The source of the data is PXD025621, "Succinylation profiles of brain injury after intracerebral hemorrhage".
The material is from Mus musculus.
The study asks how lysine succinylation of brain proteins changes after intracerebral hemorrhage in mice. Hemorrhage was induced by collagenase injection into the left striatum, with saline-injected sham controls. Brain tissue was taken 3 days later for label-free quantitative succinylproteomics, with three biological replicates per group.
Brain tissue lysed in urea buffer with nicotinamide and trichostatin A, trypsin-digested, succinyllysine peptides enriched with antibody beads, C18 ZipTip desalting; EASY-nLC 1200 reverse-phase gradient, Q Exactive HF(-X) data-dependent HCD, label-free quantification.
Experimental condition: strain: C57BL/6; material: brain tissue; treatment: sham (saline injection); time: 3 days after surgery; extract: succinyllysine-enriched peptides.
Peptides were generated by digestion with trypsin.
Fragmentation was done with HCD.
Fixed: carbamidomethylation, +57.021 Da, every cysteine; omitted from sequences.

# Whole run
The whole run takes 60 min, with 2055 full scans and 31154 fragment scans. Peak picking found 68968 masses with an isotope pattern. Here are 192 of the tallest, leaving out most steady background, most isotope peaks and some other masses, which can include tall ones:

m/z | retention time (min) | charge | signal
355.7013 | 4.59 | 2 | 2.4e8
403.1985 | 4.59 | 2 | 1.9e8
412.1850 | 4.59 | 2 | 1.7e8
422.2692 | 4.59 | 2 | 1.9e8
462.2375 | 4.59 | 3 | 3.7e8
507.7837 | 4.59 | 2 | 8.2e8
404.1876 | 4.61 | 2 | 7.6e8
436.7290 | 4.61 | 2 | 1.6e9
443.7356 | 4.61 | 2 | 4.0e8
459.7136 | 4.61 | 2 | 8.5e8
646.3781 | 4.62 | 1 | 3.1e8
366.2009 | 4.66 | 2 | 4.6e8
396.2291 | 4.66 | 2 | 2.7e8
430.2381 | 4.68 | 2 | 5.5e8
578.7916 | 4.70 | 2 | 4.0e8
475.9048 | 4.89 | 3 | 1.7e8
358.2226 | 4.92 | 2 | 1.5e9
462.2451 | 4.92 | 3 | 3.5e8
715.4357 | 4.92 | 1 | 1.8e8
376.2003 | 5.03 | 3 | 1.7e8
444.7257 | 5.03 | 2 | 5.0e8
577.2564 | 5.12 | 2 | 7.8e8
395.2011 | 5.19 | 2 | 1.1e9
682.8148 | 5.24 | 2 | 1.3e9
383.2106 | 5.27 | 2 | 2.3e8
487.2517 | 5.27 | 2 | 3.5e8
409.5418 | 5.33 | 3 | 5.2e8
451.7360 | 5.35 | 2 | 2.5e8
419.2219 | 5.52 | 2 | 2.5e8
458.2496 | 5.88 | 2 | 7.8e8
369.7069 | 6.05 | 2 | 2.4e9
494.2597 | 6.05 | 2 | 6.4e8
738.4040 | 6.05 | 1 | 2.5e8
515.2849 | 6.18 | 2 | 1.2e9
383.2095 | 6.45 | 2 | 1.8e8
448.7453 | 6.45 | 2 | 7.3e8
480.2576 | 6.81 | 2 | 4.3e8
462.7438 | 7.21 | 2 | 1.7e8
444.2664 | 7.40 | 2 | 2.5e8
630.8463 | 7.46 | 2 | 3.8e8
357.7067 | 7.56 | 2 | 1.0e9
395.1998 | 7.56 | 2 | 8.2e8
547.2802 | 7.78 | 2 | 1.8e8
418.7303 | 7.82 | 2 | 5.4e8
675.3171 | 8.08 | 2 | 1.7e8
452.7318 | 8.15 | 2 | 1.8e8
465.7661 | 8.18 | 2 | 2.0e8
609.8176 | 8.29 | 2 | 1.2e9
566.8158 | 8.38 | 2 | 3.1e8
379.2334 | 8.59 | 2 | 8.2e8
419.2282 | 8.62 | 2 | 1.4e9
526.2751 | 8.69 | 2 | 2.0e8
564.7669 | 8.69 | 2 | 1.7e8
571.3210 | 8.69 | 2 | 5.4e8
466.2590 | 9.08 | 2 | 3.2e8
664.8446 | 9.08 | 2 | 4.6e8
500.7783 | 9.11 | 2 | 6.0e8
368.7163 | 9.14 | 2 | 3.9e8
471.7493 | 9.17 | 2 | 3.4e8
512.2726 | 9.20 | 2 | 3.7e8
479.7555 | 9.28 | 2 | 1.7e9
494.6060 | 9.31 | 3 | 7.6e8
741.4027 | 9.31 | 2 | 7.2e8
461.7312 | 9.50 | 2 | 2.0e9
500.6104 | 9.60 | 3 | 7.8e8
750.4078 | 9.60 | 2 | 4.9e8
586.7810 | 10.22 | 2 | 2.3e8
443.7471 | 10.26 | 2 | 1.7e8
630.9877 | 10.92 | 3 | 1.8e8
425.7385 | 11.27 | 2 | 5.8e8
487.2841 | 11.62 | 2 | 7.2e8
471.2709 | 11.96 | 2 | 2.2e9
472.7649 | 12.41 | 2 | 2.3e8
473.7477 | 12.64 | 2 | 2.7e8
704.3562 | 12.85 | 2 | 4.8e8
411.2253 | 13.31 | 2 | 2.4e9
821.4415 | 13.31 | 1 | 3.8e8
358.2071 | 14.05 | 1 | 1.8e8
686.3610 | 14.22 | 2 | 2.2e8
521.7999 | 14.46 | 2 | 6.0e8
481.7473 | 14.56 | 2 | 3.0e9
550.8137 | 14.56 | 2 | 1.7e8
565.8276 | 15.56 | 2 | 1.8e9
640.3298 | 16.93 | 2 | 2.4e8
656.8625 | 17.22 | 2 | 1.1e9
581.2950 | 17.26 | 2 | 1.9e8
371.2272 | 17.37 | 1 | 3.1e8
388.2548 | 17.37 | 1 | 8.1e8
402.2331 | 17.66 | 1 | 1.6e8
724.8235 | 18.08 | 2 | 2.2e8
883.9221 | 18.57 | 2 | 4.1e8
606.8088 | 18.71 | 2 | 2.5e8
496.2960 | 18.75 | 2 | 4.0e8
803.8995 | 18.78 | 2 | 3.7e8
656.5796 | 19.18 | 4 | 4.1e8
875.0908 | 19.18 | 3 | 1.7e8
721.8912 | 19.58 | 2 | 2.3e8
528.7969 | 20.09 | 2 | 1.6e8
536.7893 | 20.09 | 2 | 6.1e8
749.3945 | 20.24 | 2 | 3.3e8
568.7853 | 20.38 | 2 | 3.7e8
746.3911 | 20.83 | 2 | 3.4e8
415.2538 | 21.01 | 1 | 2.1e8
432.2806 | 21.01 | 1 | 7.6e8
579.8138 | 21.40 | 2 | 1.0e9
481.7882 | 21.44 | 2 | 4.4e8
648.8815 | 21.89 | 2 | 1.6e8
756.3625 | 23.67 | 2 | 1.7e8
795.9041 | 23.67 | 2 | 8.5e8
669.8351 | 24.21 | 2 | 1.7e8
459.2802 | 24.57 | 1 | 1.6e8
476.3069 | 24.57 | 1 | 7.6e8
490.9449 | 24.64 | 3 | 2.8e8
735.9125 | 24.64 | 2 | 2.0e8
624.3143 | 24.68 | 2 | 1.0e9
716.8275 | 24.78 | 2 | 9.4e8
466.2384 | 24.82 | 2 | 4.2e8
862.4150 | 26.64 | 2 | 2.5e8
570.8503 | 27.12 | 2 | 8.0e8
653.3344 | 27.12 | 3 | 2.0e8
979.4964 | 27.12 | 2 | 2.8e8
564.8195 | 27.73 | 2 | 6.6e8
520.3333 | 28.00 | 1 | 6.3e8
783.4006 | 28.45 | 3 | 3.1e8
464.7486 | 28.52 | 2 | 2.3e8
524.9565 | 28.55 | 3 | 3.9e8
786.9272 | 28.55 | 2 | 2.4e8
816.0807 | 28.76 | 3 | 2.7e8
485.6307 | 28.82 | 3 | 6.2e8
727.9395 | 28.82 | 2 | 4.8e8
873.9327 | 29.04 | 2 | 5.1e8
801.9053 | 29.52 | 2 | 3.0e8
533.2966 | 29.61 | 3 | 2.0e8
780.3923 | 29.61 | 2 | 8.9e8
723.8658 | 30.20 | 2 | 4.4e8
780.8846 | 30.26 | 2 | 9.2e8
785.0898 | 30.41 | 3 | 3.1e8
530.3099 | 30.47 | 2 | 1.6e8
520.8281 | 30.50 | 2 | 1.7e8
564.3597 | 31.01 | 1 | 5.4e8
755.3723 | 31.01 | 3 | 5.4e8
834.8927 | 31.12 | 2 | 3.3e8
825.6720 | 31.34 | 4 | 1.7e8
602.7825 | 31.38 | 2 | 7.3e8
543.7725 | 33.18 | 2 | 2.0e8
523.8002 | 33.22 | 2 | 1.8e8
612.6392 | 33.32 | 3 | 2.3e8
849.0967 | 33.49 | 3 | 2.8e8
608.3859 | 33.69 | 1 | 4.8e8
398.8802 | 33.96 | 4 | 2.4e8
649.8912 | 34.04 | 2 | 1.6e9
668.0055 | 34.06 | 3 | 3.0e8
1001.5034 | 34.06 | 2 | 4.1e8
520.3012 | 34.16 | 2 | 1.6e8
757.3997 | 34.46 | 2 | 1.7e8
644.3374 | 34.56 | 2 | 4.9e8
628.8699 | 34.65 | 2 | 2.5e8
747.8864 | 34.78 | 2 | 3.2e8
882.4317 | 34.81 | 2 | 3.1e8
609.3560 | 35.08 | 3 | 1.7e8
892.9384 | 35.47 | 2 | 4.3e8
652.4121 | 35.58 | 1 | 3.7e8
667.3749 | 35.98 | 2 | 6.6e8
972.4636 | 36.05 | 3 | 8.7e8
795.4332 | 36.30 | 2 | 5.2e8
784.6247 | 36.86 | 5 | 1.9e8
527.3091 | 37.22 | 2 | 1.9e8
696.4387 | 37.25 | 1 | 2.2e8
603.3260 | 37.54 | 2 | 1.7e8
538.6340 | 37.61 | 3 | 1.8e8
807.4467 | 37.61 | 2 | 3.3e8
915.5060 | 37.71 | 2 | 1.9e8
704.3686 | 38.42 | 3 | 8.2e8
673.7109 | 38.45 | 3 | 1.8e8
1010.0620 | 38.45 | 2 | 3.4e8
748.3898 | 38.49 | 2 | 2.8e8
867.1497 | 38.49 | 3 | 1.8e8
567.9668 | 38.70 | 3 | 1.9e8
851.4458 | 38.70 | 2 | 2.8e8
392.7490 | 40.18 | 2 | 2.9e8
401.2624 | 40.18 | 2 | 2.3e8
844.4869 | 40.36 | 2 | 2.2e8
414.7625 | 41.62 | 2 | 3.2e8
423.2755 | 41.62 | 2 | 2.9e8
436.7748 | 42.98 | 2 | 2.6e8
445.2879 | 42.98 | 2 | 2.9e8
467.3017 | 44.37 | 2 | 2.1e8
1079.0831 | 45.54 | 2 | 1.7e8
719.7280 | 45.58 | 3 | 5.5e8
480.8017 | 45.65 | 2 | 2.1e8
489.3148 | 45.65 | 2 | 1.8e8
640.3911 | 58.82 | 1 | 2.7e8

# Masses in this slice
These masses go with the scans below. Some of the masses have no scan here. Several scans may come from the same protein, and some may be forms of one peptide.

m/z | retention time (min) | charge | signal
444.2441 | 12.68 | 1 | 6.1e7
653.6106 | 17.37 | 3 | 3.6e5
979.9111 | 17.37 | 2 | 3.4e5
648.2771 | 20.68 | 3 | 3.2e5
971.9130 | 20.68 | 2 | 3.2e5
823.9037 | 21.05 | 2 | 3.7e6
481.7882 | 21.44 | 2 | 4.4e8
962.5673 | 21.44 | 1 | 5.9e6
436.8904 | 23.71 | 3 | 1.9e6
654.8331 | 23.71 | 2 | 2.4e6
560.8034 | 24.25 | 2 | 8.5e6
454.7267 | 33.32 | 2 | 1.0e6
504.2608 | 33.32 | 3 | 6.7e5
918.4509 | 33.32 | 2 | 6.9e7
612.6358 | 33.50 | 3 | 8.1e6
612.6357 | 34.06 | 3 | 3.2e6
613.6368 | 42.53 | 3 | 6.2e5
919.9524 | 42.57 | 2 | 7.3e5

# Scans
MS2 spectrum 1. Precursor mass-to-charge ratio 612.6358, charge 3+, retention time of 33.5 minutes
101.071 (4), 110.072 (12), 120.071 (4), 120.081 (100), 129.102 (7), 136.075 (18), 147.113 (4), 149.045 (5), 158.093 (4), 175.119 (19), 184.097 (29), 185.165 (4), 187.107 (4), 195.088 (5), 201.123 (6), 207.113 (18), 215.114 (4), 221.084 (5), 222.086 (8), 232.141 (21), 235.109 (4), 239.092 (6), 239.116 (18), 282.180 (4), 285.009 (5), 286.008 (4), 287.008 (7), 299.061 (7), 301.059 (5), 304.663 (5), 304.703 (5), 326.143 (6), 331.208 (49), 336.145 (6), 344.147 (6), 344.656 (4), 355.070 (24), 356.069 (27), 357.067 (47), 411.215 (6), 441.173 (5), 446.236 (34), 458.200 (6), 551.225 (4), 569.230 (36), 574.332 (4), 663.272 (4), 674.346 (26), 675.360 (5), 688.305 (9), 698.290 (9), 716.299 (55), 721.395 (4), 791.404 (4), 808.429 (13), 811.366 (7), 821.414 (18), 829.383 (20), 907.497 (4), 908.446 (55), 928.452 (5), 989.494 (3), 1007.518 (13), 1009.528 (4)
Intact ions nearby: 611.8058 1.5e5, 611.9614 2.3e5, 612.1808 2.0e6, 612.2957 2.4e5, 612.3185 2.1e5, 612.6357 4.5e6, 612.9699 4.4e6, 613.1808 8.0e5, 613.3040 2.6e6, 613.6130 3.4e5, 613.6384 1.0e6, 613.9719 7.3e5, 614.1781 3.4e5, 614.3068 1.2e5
Suggested sequence: THSDQFLVSFK[Succinyl]DVGR
Est. probability: 0.99
Fragment annotation:
- Imm-Q, 101.071
- Imm-H, 110.072
- Imm-F, 120.081
- y1-NH3, 158.093
- y1, 175.119
- internal-VS, 187.107
- internal-SF-CO, 207.113
- y2-NH3, 215.114
- y2, 232.141
- internal-SF, 235.109
- b2, 239.116
- b3, 326.143
- y3, 331.208
- internal-K[Succinyl]D, 344.147
- y6^2+, 411.215
- b4, 441.173
- y4, 446.236
- b5-H2O, 551.225
- b5, 569.230
- y5, 674.346
- a6, 688.305
- b6-H2O, 698.290
- b6, 716.299
- b7-H2O, 811.366
- y6, 821.414
- b7, 829.383
- y7, 908.446
- b8, 928.452
- y8, 1007.518

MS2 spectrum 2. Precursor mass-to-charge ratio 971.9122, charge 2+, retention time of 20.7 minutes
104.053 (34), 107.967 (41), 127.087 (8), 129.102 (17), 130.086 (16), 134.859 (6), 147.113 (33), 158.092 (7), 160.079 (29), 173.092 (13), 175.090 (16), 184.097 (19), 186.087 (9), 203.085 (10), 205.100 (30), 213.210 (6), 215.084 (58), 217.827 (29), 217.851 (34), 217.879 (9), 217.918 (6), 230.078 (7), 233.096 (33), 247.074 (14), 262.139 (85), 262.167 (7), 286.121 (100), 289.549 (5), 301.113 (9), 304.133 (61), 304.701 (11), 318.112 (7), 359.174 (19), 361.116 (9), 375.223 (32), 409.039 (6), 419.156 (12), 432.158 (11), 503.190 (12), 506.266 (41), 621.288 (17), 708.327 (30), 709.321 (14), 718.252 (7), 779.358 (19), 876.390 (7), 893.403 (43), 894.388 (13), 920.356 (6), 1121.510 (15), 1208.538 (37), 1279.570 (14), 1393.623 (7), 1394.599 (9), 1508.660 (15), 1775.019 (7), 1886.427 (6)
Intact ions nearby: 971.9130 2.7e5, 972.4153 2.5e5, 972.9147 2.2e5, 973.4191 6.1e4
Suggested sequence: MTAMDNASK[Succinyl]NASDMIDK
Est. probability: 0.99
Fragment annotation:
- Imm-M, 104.053
- y1-H2O, 129.102
- y1-NH3, 130.086
- y1, 147.113
- internal-NA-CO, 158.092
- internal-TA, 173.092
- internal-AM-CO, 175.090
- internal-NA, 186.087
- internal-AM, 203.085
- a2, 205.100
- b2-H2O, 215.084
- internal-DN, 230.078
- b2, 233.096
- internal-MD, 247.074
- y2, 262.139
- b3-H2O, 286.121
- internal-DNA, 301.113
- b3, 304.133
- internal-AMD, 318.112
- internal-MDN, 361.116
- y3, 375.223
- internal-TAMD, 419.156
- y4, 506.266
- y5, 621.288
- y6, 708.327
- b7-NH3, 718.252
- y7, 779.358
- y8-NH3, 876.390
- y8, 893.403
- y9, 1121.510
- y10, 1208.538
- y11, 1279.570
- y12, 1393.623
- y13, 1508.660

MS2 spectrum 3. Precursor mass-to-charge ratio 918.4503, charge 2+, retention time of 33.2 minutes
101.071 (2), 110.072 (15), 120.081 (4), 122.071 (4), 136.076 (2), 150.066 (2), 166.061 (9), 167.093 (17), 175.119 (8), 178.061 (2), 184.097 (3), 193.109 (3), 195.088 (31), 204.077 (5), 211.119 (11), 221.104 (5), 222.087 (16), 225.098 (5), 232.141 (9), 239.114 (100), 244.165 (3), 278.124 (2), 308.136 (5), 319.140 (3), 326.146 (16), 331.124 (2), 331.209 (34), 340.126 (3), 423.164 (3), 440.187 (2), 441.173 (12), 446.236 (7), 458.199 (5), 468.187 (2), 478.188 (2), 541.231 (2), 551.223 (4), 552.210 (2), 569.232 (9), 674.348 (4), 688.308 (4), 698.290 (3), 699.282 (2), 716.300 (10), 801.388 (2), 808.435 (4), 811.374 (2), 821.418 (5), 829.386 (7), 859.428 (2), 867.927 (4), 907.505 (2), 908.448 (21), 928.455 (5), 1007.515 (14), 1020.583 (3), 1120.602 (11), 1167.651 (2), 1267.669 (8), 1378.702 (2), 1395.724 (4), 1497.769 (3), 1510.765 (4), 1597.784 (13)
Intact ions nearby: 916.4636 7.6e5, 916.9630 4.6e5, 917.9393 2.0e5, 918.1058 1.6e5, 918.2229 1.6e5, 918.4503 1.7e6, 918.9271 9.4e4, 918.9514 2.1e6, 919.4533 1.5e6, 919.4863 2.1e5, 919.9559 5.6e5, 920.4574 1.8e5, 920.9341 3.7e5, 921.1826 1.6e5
The same neutral mass as scan 1, in a different charge state and at about the same time. Shared peaks include scan 1's y1, y2, y3, y4, y5, y6, y7 and y8.
Suggested sequence: THSDQFLVSFK[Succinyl]DVGR
Est. probability: 0.99
Fragment annotation:
- Imm-Q, 101.071
- Imm-H, 110.072
- Imm-F, 120.081
- y1, 175.119
- a2, 211.119
- b2-H2O, 221.104
- internal-HS, 225.098
- y2, 232.141
- b2, 239.114
- b3-H2O, 308.136
- b3, 326.146
- internal-SDQ, 331.124
- y3, 331.209
- internal-HSD, 340.126
- b4-H2O, 423.164
- b4, 441.173
- y4, 446.236
- internal-HSDQ, 468.187
- b5-H2O, 551.223
- b5-NH3, 552.210
- b5, 569.232
- y5, 674.348
- a6, 688.308
- b6-H2O, 698.290
- b6, 716.300
- a7, 801.388
- b7-H2O, 811.374
- y6, 821.418
- b7, 829.386
- y14^2+, 867.927
- y7, 908.448
- b8, 928.455
- y8, 1007.515
- y9, 1120.602
- y10, 1267.669
- y11-NH3, 1378.702
- y11, 1395.724
- y12, 1510.765
- y13, 1597.784

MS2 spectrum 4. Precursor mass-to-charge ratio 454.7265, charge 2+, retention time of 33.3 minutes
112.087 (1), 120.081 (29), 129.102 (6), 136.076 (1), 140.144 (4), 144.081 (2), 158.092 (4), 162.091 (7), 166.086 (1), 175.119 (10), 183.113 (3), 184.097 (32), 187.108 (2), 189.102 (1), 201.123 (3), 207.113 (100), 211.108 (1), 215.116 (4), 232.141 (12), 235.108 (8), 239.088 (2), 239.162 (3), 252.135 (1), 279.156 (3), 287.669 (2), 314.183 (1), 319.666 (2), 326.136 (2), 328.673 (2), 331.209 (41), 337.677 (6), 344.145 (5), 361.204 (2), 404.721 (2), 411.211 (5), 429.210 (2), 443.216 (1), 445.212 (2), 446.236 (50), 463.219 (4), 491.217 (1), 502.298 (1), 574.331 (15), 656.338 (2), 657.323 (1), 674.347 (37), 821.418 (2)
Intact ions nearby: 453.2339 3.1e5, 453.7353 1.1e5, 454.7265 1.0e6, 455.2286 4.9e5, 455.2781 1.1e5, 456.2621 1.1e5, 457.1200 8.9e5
Compared with scan 1, the neutral mass is about 927.45 Da lighter. Shared peaks include scan 1's y1, y2, y3, y4, y5, y6 and y6^2+.
Suggested sequence: SFK[Succinyl]DVGR
Est. probability: 0.90
Fragment annotation:
- Imm-R-NH3, 112.087
- Imm-F, 120.081
- y1-NH3, 158.092
- y1, 175.119
- a2, 207.113
- y2-NH3, 215.116
- y2, 232.141
- b2, 235.108
- y3-NH3, 314.183
- y5-H2O^2+, 328.673
- y3, 331.209
- y5^2+, 337.677
- internal-K[Succinyl]D, 344.145
- y6^2+, 411.211
- y4-NH3, 429.210
- internal-K[Succinyl]DV, 443.216
- b3-H2O, 445.212
- y4, 446.236
- b3, 463.219
- internal-FK[Succinyl]D, 491.217
- y5-H2O, 656.338
- y5-NH3, 657.323
- y5, 674.347
- y6, 821.418

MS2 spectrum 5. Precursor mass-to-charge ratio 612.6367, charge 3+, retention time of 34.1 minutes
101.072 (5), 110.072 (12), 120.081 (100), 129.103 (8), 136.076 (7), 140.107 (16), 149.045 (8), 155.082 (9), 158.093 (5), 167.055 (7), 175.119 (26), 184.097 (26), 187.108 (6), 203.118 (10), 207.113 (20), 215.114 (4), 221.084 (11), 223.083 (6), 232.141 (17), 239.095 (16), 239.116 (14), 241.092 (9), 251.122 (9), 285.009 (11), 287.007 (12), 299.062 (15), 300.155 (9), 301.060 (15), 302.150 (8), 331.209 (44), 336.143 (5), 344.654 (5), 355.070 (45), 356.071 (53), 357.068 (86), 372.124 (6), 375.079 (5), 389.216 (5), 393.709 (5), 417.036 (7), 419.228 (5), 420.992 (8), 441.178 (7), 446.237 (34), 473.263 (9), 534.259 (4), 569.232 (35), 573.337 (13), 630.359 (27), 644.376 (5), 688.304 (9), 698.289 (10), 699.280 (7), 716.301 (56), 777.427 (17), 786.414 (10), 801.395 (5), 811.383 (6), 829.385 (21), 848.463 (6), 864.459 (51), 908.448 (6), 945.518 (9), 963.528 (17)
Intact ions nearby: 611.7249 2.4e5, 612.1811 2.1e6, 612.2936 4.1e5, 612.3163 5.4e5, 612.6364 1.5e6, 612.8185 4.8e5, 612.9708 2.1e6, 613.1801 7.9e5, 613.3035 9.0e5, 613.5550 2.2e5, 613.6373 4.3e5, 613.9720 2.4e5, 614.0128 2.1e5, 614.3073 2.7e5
The same neutral mass as scan 3, in a different charge state. Shared peaks include scan 3's b5, b6, b7, y1, y2, y3, y4 and y7.
Suggested sequence: THSDQFLVSFK[Succinyl]DVGR
Est. probability: 0.99
Fragment annotation:
- Imm-Q, 101.072
- Imm-H, 110.072
- Imm-F, 120.081
- y1-NH3, 158.093
- y1, 175.119
- y2-NH3, 215.114
- y2, 232.141
- b2, 239.116
- y3, 331.209
- internal-QFL, 389.216
- b4, 441.178
- y4, 446.237
- b5, 569.232
- a6, 688.304
- b6-H2O, 698.289
- b6-NH3, 699.280
- b6, 716.301
- a7, 801.395
- b7, 829.385
- y7, 908.448

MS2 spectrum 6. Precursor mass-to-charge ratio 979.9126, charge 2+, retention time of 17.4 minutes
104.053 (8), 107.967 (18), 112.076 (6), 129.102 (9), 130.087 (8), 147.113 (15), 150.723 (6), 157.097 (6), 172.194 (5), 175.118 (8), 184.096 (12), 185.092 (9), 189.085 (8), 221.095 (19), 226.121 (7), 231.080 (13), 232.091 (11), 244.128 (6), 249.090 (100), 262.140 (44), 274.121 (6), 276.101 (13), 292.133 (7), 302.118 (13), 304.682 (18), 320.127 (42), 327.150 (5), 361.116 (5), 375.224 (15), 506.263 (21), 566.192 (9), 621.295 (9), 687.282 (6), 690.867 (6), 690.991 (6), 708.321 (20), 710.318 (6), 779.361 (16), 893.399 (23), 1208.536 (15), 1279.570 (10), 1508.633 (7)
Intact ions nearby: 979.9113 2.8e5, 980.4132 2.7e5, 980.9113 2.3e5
Compared with scan 2, this peptide measures about 16.00 Da heavier. Recurring here: scan 2's y4, y5, y6, y7, y8, y10, y11 and y13. Moved by the same mass: scan 2's b2 to 249.090, b3 to 320.127.
Suggested sequence: M[Oxidation]TAMDNASK[Succinyl]NASDMIDK
Est. probability: 0.99
Fragment annotation:
- Imm-M, 104.053
- y1-H2O, 129.102
- y1-NH3, 130.087
- y1, 147.113
- b2-CH4SO, 185.092
- a2, 221.095
- b2-H2O, 231.080
- y2-H2O, 244.128
- b2, 249.090
- y2, 262.140
- a3, 292.133
- b3-H2O, 302.118
- b3, 320.127
- internal-MDN, 361.116
- y3, 375.224
- y4, 506.263
- b5, 566.192
- y5, 621.295
- y6, 708.321
- y7, 779.361
- y8, 893.399
- y10, 1208.536
- y11, 1279.570
- y13, 1508.633

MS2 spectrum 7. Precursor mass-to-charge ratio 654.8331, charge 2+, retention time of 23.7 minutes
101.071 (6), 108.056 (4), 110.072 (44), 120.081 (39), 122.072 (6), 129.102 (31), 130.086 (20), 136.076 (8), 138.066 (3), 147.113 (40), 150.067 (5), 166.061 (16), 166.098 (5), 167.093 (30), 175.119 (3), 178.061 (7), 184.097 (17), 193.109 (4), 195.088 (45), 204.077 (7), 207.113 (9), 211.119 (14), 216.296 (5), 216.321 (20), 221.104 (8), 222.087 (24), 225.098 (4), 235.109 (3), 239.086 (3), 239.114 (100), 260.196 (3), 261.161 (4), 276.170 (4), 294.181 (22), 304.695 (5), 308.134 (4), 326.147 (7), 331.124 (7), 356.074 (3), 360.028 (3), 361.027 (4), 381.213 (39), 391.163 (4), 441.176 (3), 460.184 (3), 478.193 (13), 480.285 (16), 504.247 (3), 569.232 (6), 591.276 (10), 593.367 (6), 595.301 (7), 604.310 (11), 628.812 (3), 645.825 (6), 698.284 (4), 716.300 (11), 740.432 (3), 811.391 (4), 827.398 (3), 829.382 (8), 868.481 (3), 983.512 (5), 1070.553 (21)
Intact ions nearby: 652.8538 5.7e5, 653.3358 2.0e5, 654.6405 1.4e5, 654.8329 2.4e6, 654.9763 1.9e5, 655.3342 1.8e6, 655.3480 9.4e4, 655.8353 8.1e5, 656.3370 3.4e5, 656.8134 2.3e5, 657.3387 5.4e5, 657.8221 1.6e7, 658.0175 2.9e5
Relative to scan 1, this peptide measures about 527.23 Da lighter. The peaks in common include that scan's b2, b3, b4, b5, b6 and b7. Shifted by that mass: scan 1's y5 to 147.113 (y1 here), y6 to 294.181 (y2 here), y7 to 381.213 (y3 here), y8 to 480.285 (y4 here).
Suggested sequence: THSDQFLVSFK
Est. probability: 0.99
Fragment annotation:
- Imm-Q, 101.071
- Imm-H, 110.072
- Imm-F, 120.081
- y1-H2O, 129.102
- y1-NH3, 130.086
- y1, 147.113
- internal-SF-CO, 207.113
- a2, 211.119
- b2-H2O, 221.104
- internal-HS, 225.098
- internal-SF, 235.109
- b2, 239.114
- internal-FL, 261.161
- y2-H2O, 276.170
- y2, 294.181
- b3-H2O, 308.134
- b3, 326.147
- internal-SDQ, 331.124
- y3, 381.213
- internal-DQF, 391.163
- b4, 441.176
- internal-SDQF, 478.193
- y4, 480.285
- internal-DQFL, 504.247
- b5, 569.232
- y5, 593.367
- y10-H2O^2+, 595.301
- y10^2+, 604.310
- precursor-H2O^2+, 645.825
- b6-H2O, 698.284
- b6, 716.300
- y6, 740.432
- b7, 829.382
- y8, 983.512
- y9, 1070.553

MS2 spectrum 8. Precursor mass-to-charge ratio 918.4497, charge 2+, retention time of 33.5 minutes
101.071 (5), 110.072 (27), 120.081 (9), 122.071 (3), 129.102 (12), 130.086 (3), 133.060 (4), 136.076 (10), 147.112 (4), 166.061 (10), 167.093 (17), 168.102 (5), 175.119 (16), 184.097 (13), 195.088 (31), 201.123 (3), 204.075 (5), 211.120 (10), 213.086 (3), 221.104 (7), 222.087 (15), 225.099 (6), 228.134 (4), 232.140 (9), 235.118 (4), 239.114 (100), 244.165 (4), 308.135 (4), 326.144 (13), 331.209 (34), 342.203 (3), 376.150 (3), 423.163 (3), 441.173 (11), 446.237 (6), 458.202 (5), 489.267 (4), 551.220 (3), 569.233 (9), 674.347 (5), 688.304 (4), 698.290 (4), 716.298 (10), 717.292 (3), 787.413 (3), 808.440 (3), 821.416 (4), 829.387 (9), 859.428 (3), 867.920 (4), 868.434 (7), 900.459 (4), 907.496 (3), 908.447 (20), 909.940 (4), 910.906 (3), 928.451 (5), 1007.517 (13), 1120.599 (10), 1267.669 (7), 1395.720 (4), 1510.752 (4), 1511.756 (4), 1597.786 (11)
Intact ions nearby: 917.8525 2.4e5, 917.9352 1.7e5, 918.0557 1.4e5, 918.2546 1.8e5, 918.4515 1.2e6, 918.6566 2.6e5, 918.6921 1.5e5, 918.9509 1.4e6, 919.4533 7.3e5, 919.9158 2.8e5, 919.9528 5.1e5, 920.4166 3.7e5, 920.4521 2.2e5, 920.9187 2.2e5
Same neutral mass as scan 1, in a different charge state and at about the same time. Recurring here: that scan's y1, y2, y3, y4, y5, y6, y7 and y8.
Suggested sequence: THSDQFLVSFK[Succinyl]DVGR
Est. probability: 0.99
Fragment annotation:
- Imm-Q, 101.071
- Imm-H, 110.072
- Imm-F, 120.081
- y1, 175.119
- a2, 211.120
- b2-H2O, 221.104
- internal-HS, 225.099
- y2, 232.140
- b2, 239.114
- b3-H2O, 308.135
- b3, 326.144
- y3, 331.209
- b4-H2O, 423.163
- b4, 441.173
- y4, 446.237
- b5-H2O, 551.220
- b5, 569.233
- y5, 674.347
- a6, 688.304
- b6-H2O, 698.290
- b6, 716.298
- y6, 821.416
- b7, 829.387
- y14^2+, 867.920
- a8, 900.459
- y7, 908.447
- precursor-NH3^2+, 909.940
- b8, 928.451
- y8, 1007.517
- y9, 1120.599
- y10, 1267.669
- y11, 1395.720
- y12, 1510.752
- y12 isotope, 1511.756
- y13, 1597.786

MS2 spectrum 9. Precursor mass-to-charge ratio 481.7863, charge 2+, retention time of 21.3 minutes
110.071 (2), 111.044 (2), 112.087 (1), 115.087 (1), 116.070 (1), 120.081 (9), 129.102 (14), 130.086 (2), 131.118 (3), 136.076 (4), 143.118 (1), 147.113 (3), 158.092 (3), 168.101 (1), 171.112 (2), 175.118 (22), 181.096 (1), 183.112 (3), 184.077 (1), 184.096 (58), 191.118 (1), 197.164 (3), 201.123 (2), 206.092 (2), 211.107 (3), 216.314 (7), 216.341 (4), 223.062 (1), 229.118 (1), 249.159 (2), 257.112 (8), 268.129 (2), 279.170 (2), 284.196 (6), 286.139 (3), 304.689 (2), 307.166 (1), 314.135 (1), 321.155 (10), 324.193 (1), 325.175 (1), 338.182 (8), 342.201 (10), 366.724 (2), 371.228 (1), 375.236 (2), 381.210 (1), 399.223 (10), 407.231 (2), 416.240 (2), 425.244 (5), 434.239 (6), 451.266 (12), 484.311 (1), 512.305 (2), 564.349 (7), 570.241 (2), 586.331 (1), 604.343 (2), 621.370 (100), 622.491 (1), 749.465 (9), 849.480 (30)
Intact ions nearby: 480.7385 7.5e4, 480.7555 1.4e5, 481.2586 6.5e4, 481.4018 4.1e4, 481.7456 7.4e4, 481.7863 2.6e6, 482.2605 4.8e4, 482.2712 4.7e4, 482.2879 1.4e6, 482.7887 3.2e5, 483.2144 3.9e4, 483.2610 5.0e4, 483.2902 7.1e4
Suggested sequence: IK[Succinyl]GILYR
Est. probability: 0.99
Fragment annotation:
- Imm-R-NH3, 112.087
- Imm-Y, 136.076
- internal-GI-CO, 143.118
- y1-NH3, 158.092
- internal-GI, 171.112
- y1, 175.118
- internal-GIL, 284.196
- internal-K[Succinyl]G, 286.139
- b5-NH3^2+, 304.689
- y2-NH3, 321.155
- b2-H2O, 324.193
- b2-NH3, 325.175
- y2, 338.182
- b2, 342.201
- a3, 371.228
- b3-H2O, 381.210
- b3, 399.223
- y6^2+, 425.244
- y3-NH3, 434.239
- y3, 451.266
- a4, 484.311
- b4, 512.305
- y4, 564.349
- y5-NH3, 604.343
- y5, 621.370
- y6, 849.480

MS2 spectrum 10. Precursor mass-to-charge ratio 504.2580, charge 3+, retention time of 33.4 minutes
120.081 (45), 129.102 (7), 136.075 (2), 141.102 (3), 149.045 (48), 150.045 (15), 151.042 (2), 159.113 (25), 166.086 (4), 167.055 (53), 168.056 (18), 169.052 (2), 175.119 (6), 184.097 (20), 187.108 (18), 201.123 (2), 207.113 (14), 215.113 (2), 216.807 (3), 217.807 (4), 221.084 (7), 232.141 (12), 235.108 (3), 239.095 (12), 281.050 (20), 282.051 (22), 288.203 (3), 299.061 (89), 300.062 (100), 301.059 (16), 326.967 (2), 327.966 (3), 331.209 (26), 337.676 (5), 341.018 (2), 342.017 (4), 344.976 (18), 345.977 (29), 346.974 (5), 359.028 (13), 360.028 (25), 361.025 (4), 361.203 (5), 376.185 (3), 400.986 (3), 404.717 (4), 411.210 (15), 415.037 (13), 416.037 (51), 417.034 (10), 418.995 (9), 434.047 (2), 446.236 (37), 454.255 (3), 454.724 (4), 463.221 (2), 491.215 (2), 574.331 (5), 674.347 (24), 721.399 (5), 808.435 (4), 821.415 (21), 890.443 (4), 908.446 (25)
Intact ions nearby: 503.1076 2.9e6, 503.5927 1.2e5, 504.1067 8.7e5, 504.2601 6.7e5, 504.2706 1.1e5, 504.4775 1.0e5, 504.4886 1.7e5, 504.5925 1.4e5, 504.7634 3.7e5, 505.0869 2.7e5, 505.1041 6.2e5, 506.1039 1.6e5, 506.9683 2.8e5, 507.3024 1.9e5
Compared with scan 8, the neutral mass is about 325.13 Da lighter. The two peak together, so the shorter may have broken off the longer in the ion source. Shared peaks include scan 8's y1, y2, y3, y4, y5, y6 and y7.
Suggested sequence: DQFLVSFK[Succinyl]DVGR
Est. probability: 0.90
Fragment annotation:
- Imm-F, 120.081
- y1, 175.119
- y2-NH3, 215.113
- y2, 232.141
- y3, 331.209
- y5^2+, 337.676
- y6^2+, 411.210
- y4, 446.236
- y7^2+, 454.724
- internal-SFK[Succinyl], 463.221
- internal-FK[Succinyl]D, 491.215
- y5, 674.347
- y6, 821.415
- y7-H2O, 890.443
- y7, 908.446

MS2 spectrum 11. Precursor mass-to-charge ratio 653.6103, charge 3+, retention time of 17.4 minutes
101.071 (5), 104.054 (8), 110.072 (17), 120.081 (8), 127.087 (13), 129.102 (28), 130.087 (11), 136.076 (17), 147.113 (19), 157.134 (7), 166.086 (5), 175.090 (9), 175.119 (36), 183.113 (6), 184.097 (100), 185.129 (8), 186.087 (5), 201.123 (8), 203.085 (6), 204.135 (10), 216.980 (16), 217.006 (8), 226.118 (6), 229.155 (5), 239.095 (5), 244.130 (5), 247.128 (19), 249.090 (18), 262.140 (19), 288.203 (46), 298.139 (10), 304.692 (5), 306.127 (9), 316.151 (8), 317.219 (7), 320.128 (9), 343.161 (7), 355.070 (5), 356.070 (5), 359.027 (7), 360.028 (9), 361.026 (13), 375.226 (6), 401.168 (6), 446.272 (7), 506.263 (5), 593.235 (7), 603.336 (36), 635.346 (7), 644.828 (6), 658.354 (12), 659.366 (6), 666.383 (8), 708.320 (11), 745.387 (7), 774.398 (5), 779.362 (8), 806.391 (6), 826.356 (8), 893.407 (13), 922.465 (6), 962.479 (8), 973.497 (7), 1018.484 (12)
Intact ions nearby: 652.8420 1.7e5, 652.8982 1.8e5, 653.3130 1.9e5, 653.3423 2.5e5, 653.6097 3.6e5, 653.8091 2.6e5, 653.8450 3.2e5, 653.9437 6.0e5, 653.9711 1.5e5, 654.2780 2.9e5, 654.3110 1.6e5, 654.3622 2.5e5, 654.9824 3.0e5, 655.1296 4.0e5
The same neutral mass as scan 6, at another charge and at about the same time. The peaks in common include scan 6's b3, y1, y2, y3, y4, y6, y7 and y8.
Suggested sequence: M[Oxidation]TAMDNASK[Succinyl]NASDMIDK
Est. probability: 0.98
Fragment annotation:
- Imm-M, 104.054
- y1-H2O, 129.102
- y1-NH3, 130.087
- y1, 147.113
- y2-H2O, 244.130
- b2, 249.090
- y2, 262.140
- b3, 320.128
- y3, 375.226
- y4, 506.263
- y6, 708.320
- y7, 779.362
- y8, 893.407

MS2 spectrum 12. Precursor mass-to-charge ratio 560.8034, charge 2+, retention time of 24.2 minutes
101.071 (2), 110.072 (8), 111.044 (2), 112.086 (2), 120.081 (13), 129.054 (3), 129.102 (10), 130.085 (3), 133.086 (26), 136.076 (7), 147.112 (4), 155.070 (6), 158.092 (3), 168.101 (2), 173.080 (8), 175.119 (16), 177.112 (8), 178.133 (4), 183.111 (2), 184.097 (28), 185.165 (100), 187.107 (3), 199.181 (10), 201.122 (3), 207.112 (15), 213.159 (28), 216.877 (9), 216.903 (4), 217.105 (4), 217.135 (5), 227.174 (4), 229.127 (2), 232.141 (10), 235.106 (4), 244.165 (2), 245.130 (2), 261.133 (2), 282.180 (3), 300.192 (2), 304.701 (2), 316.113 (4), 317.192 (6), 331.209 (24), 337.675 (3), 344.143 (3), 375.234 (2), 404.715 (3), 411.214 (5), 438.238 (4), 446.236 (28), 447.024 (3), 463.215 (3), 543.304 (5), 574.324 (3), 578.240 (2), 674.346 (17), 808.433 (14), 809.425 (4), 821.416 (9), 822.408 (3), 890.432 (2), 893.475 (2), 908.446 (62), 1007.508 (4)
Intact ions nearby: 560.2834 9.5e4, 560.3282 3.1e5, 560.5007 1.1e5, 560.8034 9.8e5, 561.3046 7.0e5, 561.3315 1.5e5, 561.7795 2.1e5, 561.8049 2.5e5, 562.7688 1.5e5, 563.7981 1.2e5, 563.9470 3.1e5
Compared with scan 4, this peptide measures about 212.15 Da heavier. Shared peaks include that scan's y1, y2, y3, y4, y5, y5^2+, y6 and y6^2+.
Suggested sequence: LVSFK[Succinyl]DVGR
Est. probability: 0.90
Fragment annotation:
- Imm-R-NH3, 112.086
- Imm-F, 120.081
- y1-NH3, 158.092
- y1, 175.119
- a2, 185.165
- internal-VS, 187.107
- internal-SF-CO, 207.112
- b2, 213.159
- y2, 232.141
- internal-SF, 235.106
- b3-H2O, 282.180
- b3, 300.192
- y3, 331.209
- y5^2+, 337.675
- internal-K[Succinyl]D, 344.143
- y6^2+, 411.214
- y4, 446.236
- y5, 674.346
- y6, 821.416
- y7-H2O, 890.432
- y7, 908.446
- y8, 1007.508

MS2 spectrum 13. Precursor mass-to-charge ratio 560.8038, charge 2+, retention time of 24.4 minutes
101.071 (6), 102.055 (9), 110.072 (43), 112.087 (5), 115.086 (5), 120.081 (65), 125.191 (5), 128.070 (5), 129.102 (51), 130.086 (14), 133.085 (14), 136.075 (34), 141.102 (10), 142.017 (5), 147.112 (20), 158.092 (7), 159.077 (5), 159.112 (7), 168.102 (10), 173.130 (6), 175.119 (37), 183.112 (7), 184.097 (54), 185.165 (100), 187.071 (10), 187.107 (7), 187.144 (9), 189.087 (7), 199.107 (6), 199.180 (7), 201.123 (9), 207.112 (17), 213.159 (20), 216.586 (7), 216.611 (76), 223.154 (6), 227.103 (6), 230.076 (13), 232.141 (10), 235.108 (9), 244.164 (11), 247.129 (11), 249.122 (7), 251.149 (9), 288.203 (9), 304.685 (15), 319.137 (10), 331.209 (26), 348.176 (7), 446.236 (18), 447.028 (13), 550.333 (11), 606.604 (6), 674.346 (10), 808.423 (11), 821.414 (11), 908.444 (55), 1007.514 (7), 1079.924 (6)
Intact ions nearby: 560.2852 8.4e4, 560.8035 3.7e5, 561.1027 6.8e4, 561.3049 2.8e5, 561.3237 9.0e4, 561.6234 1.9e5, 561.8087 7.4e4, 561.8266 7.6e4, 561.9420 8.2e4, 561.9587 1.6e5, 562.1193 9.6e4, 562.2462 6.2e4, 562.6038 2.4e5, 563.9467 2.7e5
The same precursor as scan 12 and at about the same time. Shared peaks include scan 12's y1, y2, y3, y4, y5, y6, y7 and y8.
Suggested sequence: LVSFK[Succinyl]DVGR
Est. probability: 0.90
Fragment annotation:
- Imm-R-NH3, 112.087
- Imm-F, 120.081
- y1-NH3, 158.092
- y1, 175.119
- a2, 185.165
- b2, 213.159
- y2, 232.141
- y3, 331.209
- y4, 446.236
- y5, 674.346
- y6, 821.414
- y7, 908.444
- y8, 1007.514

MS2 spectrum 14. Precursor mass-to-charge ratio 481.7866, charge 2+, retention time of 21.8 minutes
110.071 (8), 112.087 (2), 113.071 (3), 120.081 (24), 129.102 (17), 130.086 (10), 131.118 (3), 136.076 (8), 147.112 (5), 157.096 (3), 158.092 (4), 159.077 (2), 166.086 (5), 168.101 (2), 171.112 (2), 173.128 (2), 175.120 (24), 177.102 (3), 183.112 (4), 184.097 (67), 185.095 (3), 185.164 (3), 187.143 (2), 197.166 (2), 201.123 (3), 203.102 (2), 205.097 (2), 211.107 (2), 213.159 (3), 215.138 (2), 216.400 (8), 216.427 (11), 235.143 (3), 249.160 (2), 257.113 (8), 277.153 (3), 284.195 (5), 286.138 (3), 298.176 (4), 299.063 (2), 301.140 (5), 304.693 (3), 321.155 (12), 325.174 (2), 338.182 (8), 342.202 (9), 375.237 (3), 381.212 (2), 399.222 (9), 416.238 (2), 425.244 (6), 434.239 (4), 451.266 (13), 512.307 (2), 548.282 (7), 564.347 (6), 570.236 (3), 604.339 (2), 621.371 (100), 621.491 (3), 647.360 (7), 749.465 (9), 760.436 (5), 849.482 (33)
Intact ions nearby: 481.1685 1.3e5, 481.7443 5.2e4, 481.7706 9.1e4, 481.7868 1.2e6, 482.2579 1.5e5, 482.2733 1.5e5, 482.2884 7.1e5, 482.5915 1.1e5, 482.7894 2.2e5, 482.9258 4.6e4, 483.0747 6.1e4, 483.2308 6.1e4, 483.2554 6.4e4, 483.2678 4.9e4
The same precursor as scan 9. Recurring here: scan 9's b4, y1, y2, y3, y4, y5, y6 and y6^2+.
Suggested sequence: IK[Succinyl]GILYR
Est. probability: 0.99
Fragment annotation:
- Imm-R-NH3, 112.087
- Imm-Y, 136.076
- y1-NH3, 158.092
- internal-GI, 171.112
- y1, 175.120
- internal-LY-CO, 249.160
- internal-LY, 277.153
- internal-GIL, 284.195
- internal-K[Succinyl]G, 286.138
- y2-NH3, 321.155
- b2-NH3, 325.174
- y2, 338.182
- b2, 342.202
- b3-H2O, 381.212
- b3, 399.222
- y6^2+, 425.244
- y3-NH3, 434.239
- y3, 451.266
- b4, 512.307
- y4, 564.347
- y5-NH3, 604.339
- y5, 621.371
- y6, 849.482

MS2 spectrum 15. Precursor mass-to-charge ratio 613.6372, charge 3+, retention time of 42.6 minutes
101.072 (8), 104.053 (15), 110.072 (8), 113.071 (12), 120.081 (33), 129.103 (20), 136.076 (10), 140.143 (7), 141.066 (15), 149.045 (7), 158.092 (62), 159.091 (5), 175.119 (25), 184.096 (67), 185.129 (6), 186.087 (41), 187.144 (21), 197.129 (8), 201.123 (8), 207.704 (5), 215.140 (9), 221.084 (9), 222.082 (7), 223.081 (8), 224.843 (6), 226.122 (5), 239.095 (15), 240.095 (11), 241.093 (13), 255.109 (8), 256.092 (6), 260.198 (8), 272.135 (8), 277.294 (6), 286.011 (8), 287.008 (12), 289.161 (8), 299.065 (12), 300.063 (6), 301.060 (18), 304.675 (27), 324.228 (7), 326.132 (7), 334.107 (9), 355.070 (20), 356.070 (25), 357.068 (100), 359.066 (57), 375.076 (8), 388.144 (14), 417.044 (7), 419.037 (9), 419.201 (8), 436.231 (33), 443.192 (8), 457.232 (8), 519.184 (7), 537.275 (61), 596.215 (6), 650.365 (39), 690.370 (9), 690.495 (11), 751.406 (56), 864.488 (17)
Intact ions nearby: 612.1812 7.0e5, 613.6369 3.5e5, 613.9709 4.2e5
Suggested sequence: NASDMIDK[Succinyl]LTLTFNR
Est. probability: 0.99
Fragment annotation:
- Imm-M, 104.053
- Imm-F, 120.081
- a2, 158.092
- y1, 175.119
- b2, 186.087
- b3-H2O, 255.109
- b3-NH3, 256.092
- y2-NH3, 272.135
- y2, 289.161
- internal-SDM, 334.107
- b4, 388.144
- y3-NH3, 419.201
- y3, 436.231
- b5, 519.184
- y4, 537.275
- y5, 650.365
- y6, 751.406
- y7, 864.488

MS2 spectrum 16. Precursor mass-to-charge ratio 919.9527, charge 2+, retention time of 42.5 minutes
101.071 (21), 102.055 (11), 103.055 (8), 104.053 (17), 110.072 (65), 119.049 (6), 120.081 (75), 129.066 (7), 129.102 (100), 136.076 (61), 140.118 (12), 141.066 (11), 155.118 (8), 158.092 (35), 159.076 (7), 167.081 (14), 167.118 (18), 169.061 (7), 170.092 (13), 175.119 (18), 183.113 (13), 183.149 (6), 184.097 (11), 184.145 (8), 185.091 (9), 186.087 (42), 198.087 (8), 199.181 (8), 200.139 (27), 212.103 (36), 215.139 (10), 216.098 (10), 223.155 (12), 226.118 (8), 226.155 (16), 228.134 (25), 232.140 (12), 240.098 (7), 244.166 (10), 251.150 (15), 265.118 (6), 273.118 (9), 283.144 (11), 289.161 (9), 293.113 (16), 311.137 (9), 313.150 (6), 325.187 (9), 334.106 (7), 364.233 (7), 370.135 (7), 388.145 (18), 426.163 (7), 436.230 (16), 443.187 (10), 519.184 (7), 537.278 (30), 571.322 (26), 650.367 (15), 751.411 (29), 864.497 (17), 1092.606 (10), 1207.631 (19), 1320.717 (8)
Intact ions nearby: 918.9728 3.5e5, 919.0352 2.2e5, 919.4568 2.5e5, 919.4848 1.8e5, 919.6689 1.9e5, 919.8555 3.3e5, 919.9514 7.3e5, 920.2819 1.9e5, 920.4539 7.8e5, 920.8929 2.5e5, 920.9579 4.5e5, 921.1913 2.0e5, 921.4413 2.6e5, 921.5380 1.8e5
Same neutral mass as scan 15, in a different charge state and at about the same time. Shared peaks include that scan's b5, y1, y2, y3, y4, y5, y6 and y7.
Suggested sequence: NASDMIDK[Succinyl]LTLTFNR
Est. probability: 0.99
Fragment annotation:
- Imm-M, 104.053
- Imm-F, 120.081
- a2, 158.092
- b2-NH3, 169.061
- y1, 175.119
- b2, 186.087
- b3, 273.118
- y2, 289.161
- internal-SDM, 334.106
- b4-H2O, 370.135
- b4, 388.145
- y3, 436.230
- b5, 519.184
- y4, 537.278
- y5, 650.367
- y6, 751.411
- y7, 864.497
- y8, 1092.606
- y9, 1207.631
- y10, 1320.717

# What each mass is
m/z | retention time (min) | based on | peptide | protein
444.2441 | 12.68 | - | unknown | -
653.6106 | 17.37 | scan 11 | M[Oxidation]TAMDNASK[Succinyl]NASDMIDK | Atp5f1c
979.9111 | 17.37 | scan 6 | M[Oxidation]TAMDNASK[Succinyl]NASDMIDK | Atp5f1c
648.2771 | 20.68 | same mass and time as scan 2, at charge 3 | MTAMDNASK[Succinyl]NASDMIDK | Atp5f1c
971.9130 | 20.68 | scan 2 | MTAMDNASK[Succinyl]NASDMIDK | Atp5f1c
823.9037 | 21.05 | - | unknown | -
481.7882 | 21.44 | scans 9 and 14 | IK[Succinyl]GILYR | Atp5f1c
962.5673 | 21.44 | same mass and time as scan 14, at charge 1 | IK[Succinyl]GILYR | Atp5f1c
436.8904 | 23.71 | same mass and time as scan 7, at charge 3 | THSDQFLVSFK | Atp5f1c
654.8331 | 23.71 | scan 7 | THSDQFLVSFK | Atp5f1c
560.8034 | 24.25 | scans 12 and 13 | LVSFK[Succinyl]DVGR | Atp5f1c
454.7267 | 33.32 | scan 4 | SFK[Succinyl]DVGR | Atp5f1c
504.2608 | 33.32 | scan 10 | DQFLVSFK[Succinyl]DVGR | Atp5f1c
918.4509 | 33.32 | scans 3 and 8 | THSDQFLVSFK[Succinyl]DVGR | Atp5f1c
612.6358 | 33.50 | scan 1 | THSDQFLVSFK[Succinyl]DVGR | Atp5f1c
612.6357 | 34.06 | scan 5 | THSDQFLVSFK[Succinyl]DVGR | Atp5f1c
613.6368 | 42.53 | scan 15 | NASDMIDK[Succinyl]LTLTFNR | Atp5f1c
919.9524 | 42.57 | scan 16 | NASDMIDK[Succinyl]LTLTFNR | Atp5f1c

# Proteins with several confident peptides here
- Scans 1, 2, 3, 4, 5, 6, 7, 8, 9, 10, 11, 12, 13, 14, 15 and 16: 8 peptides of ATP synthase F(1) complex subunit gamma, mitochondrial (Atp5f1c, Q91VR2). These scans cover residues 137-158 and 254-277 of its 298 residues.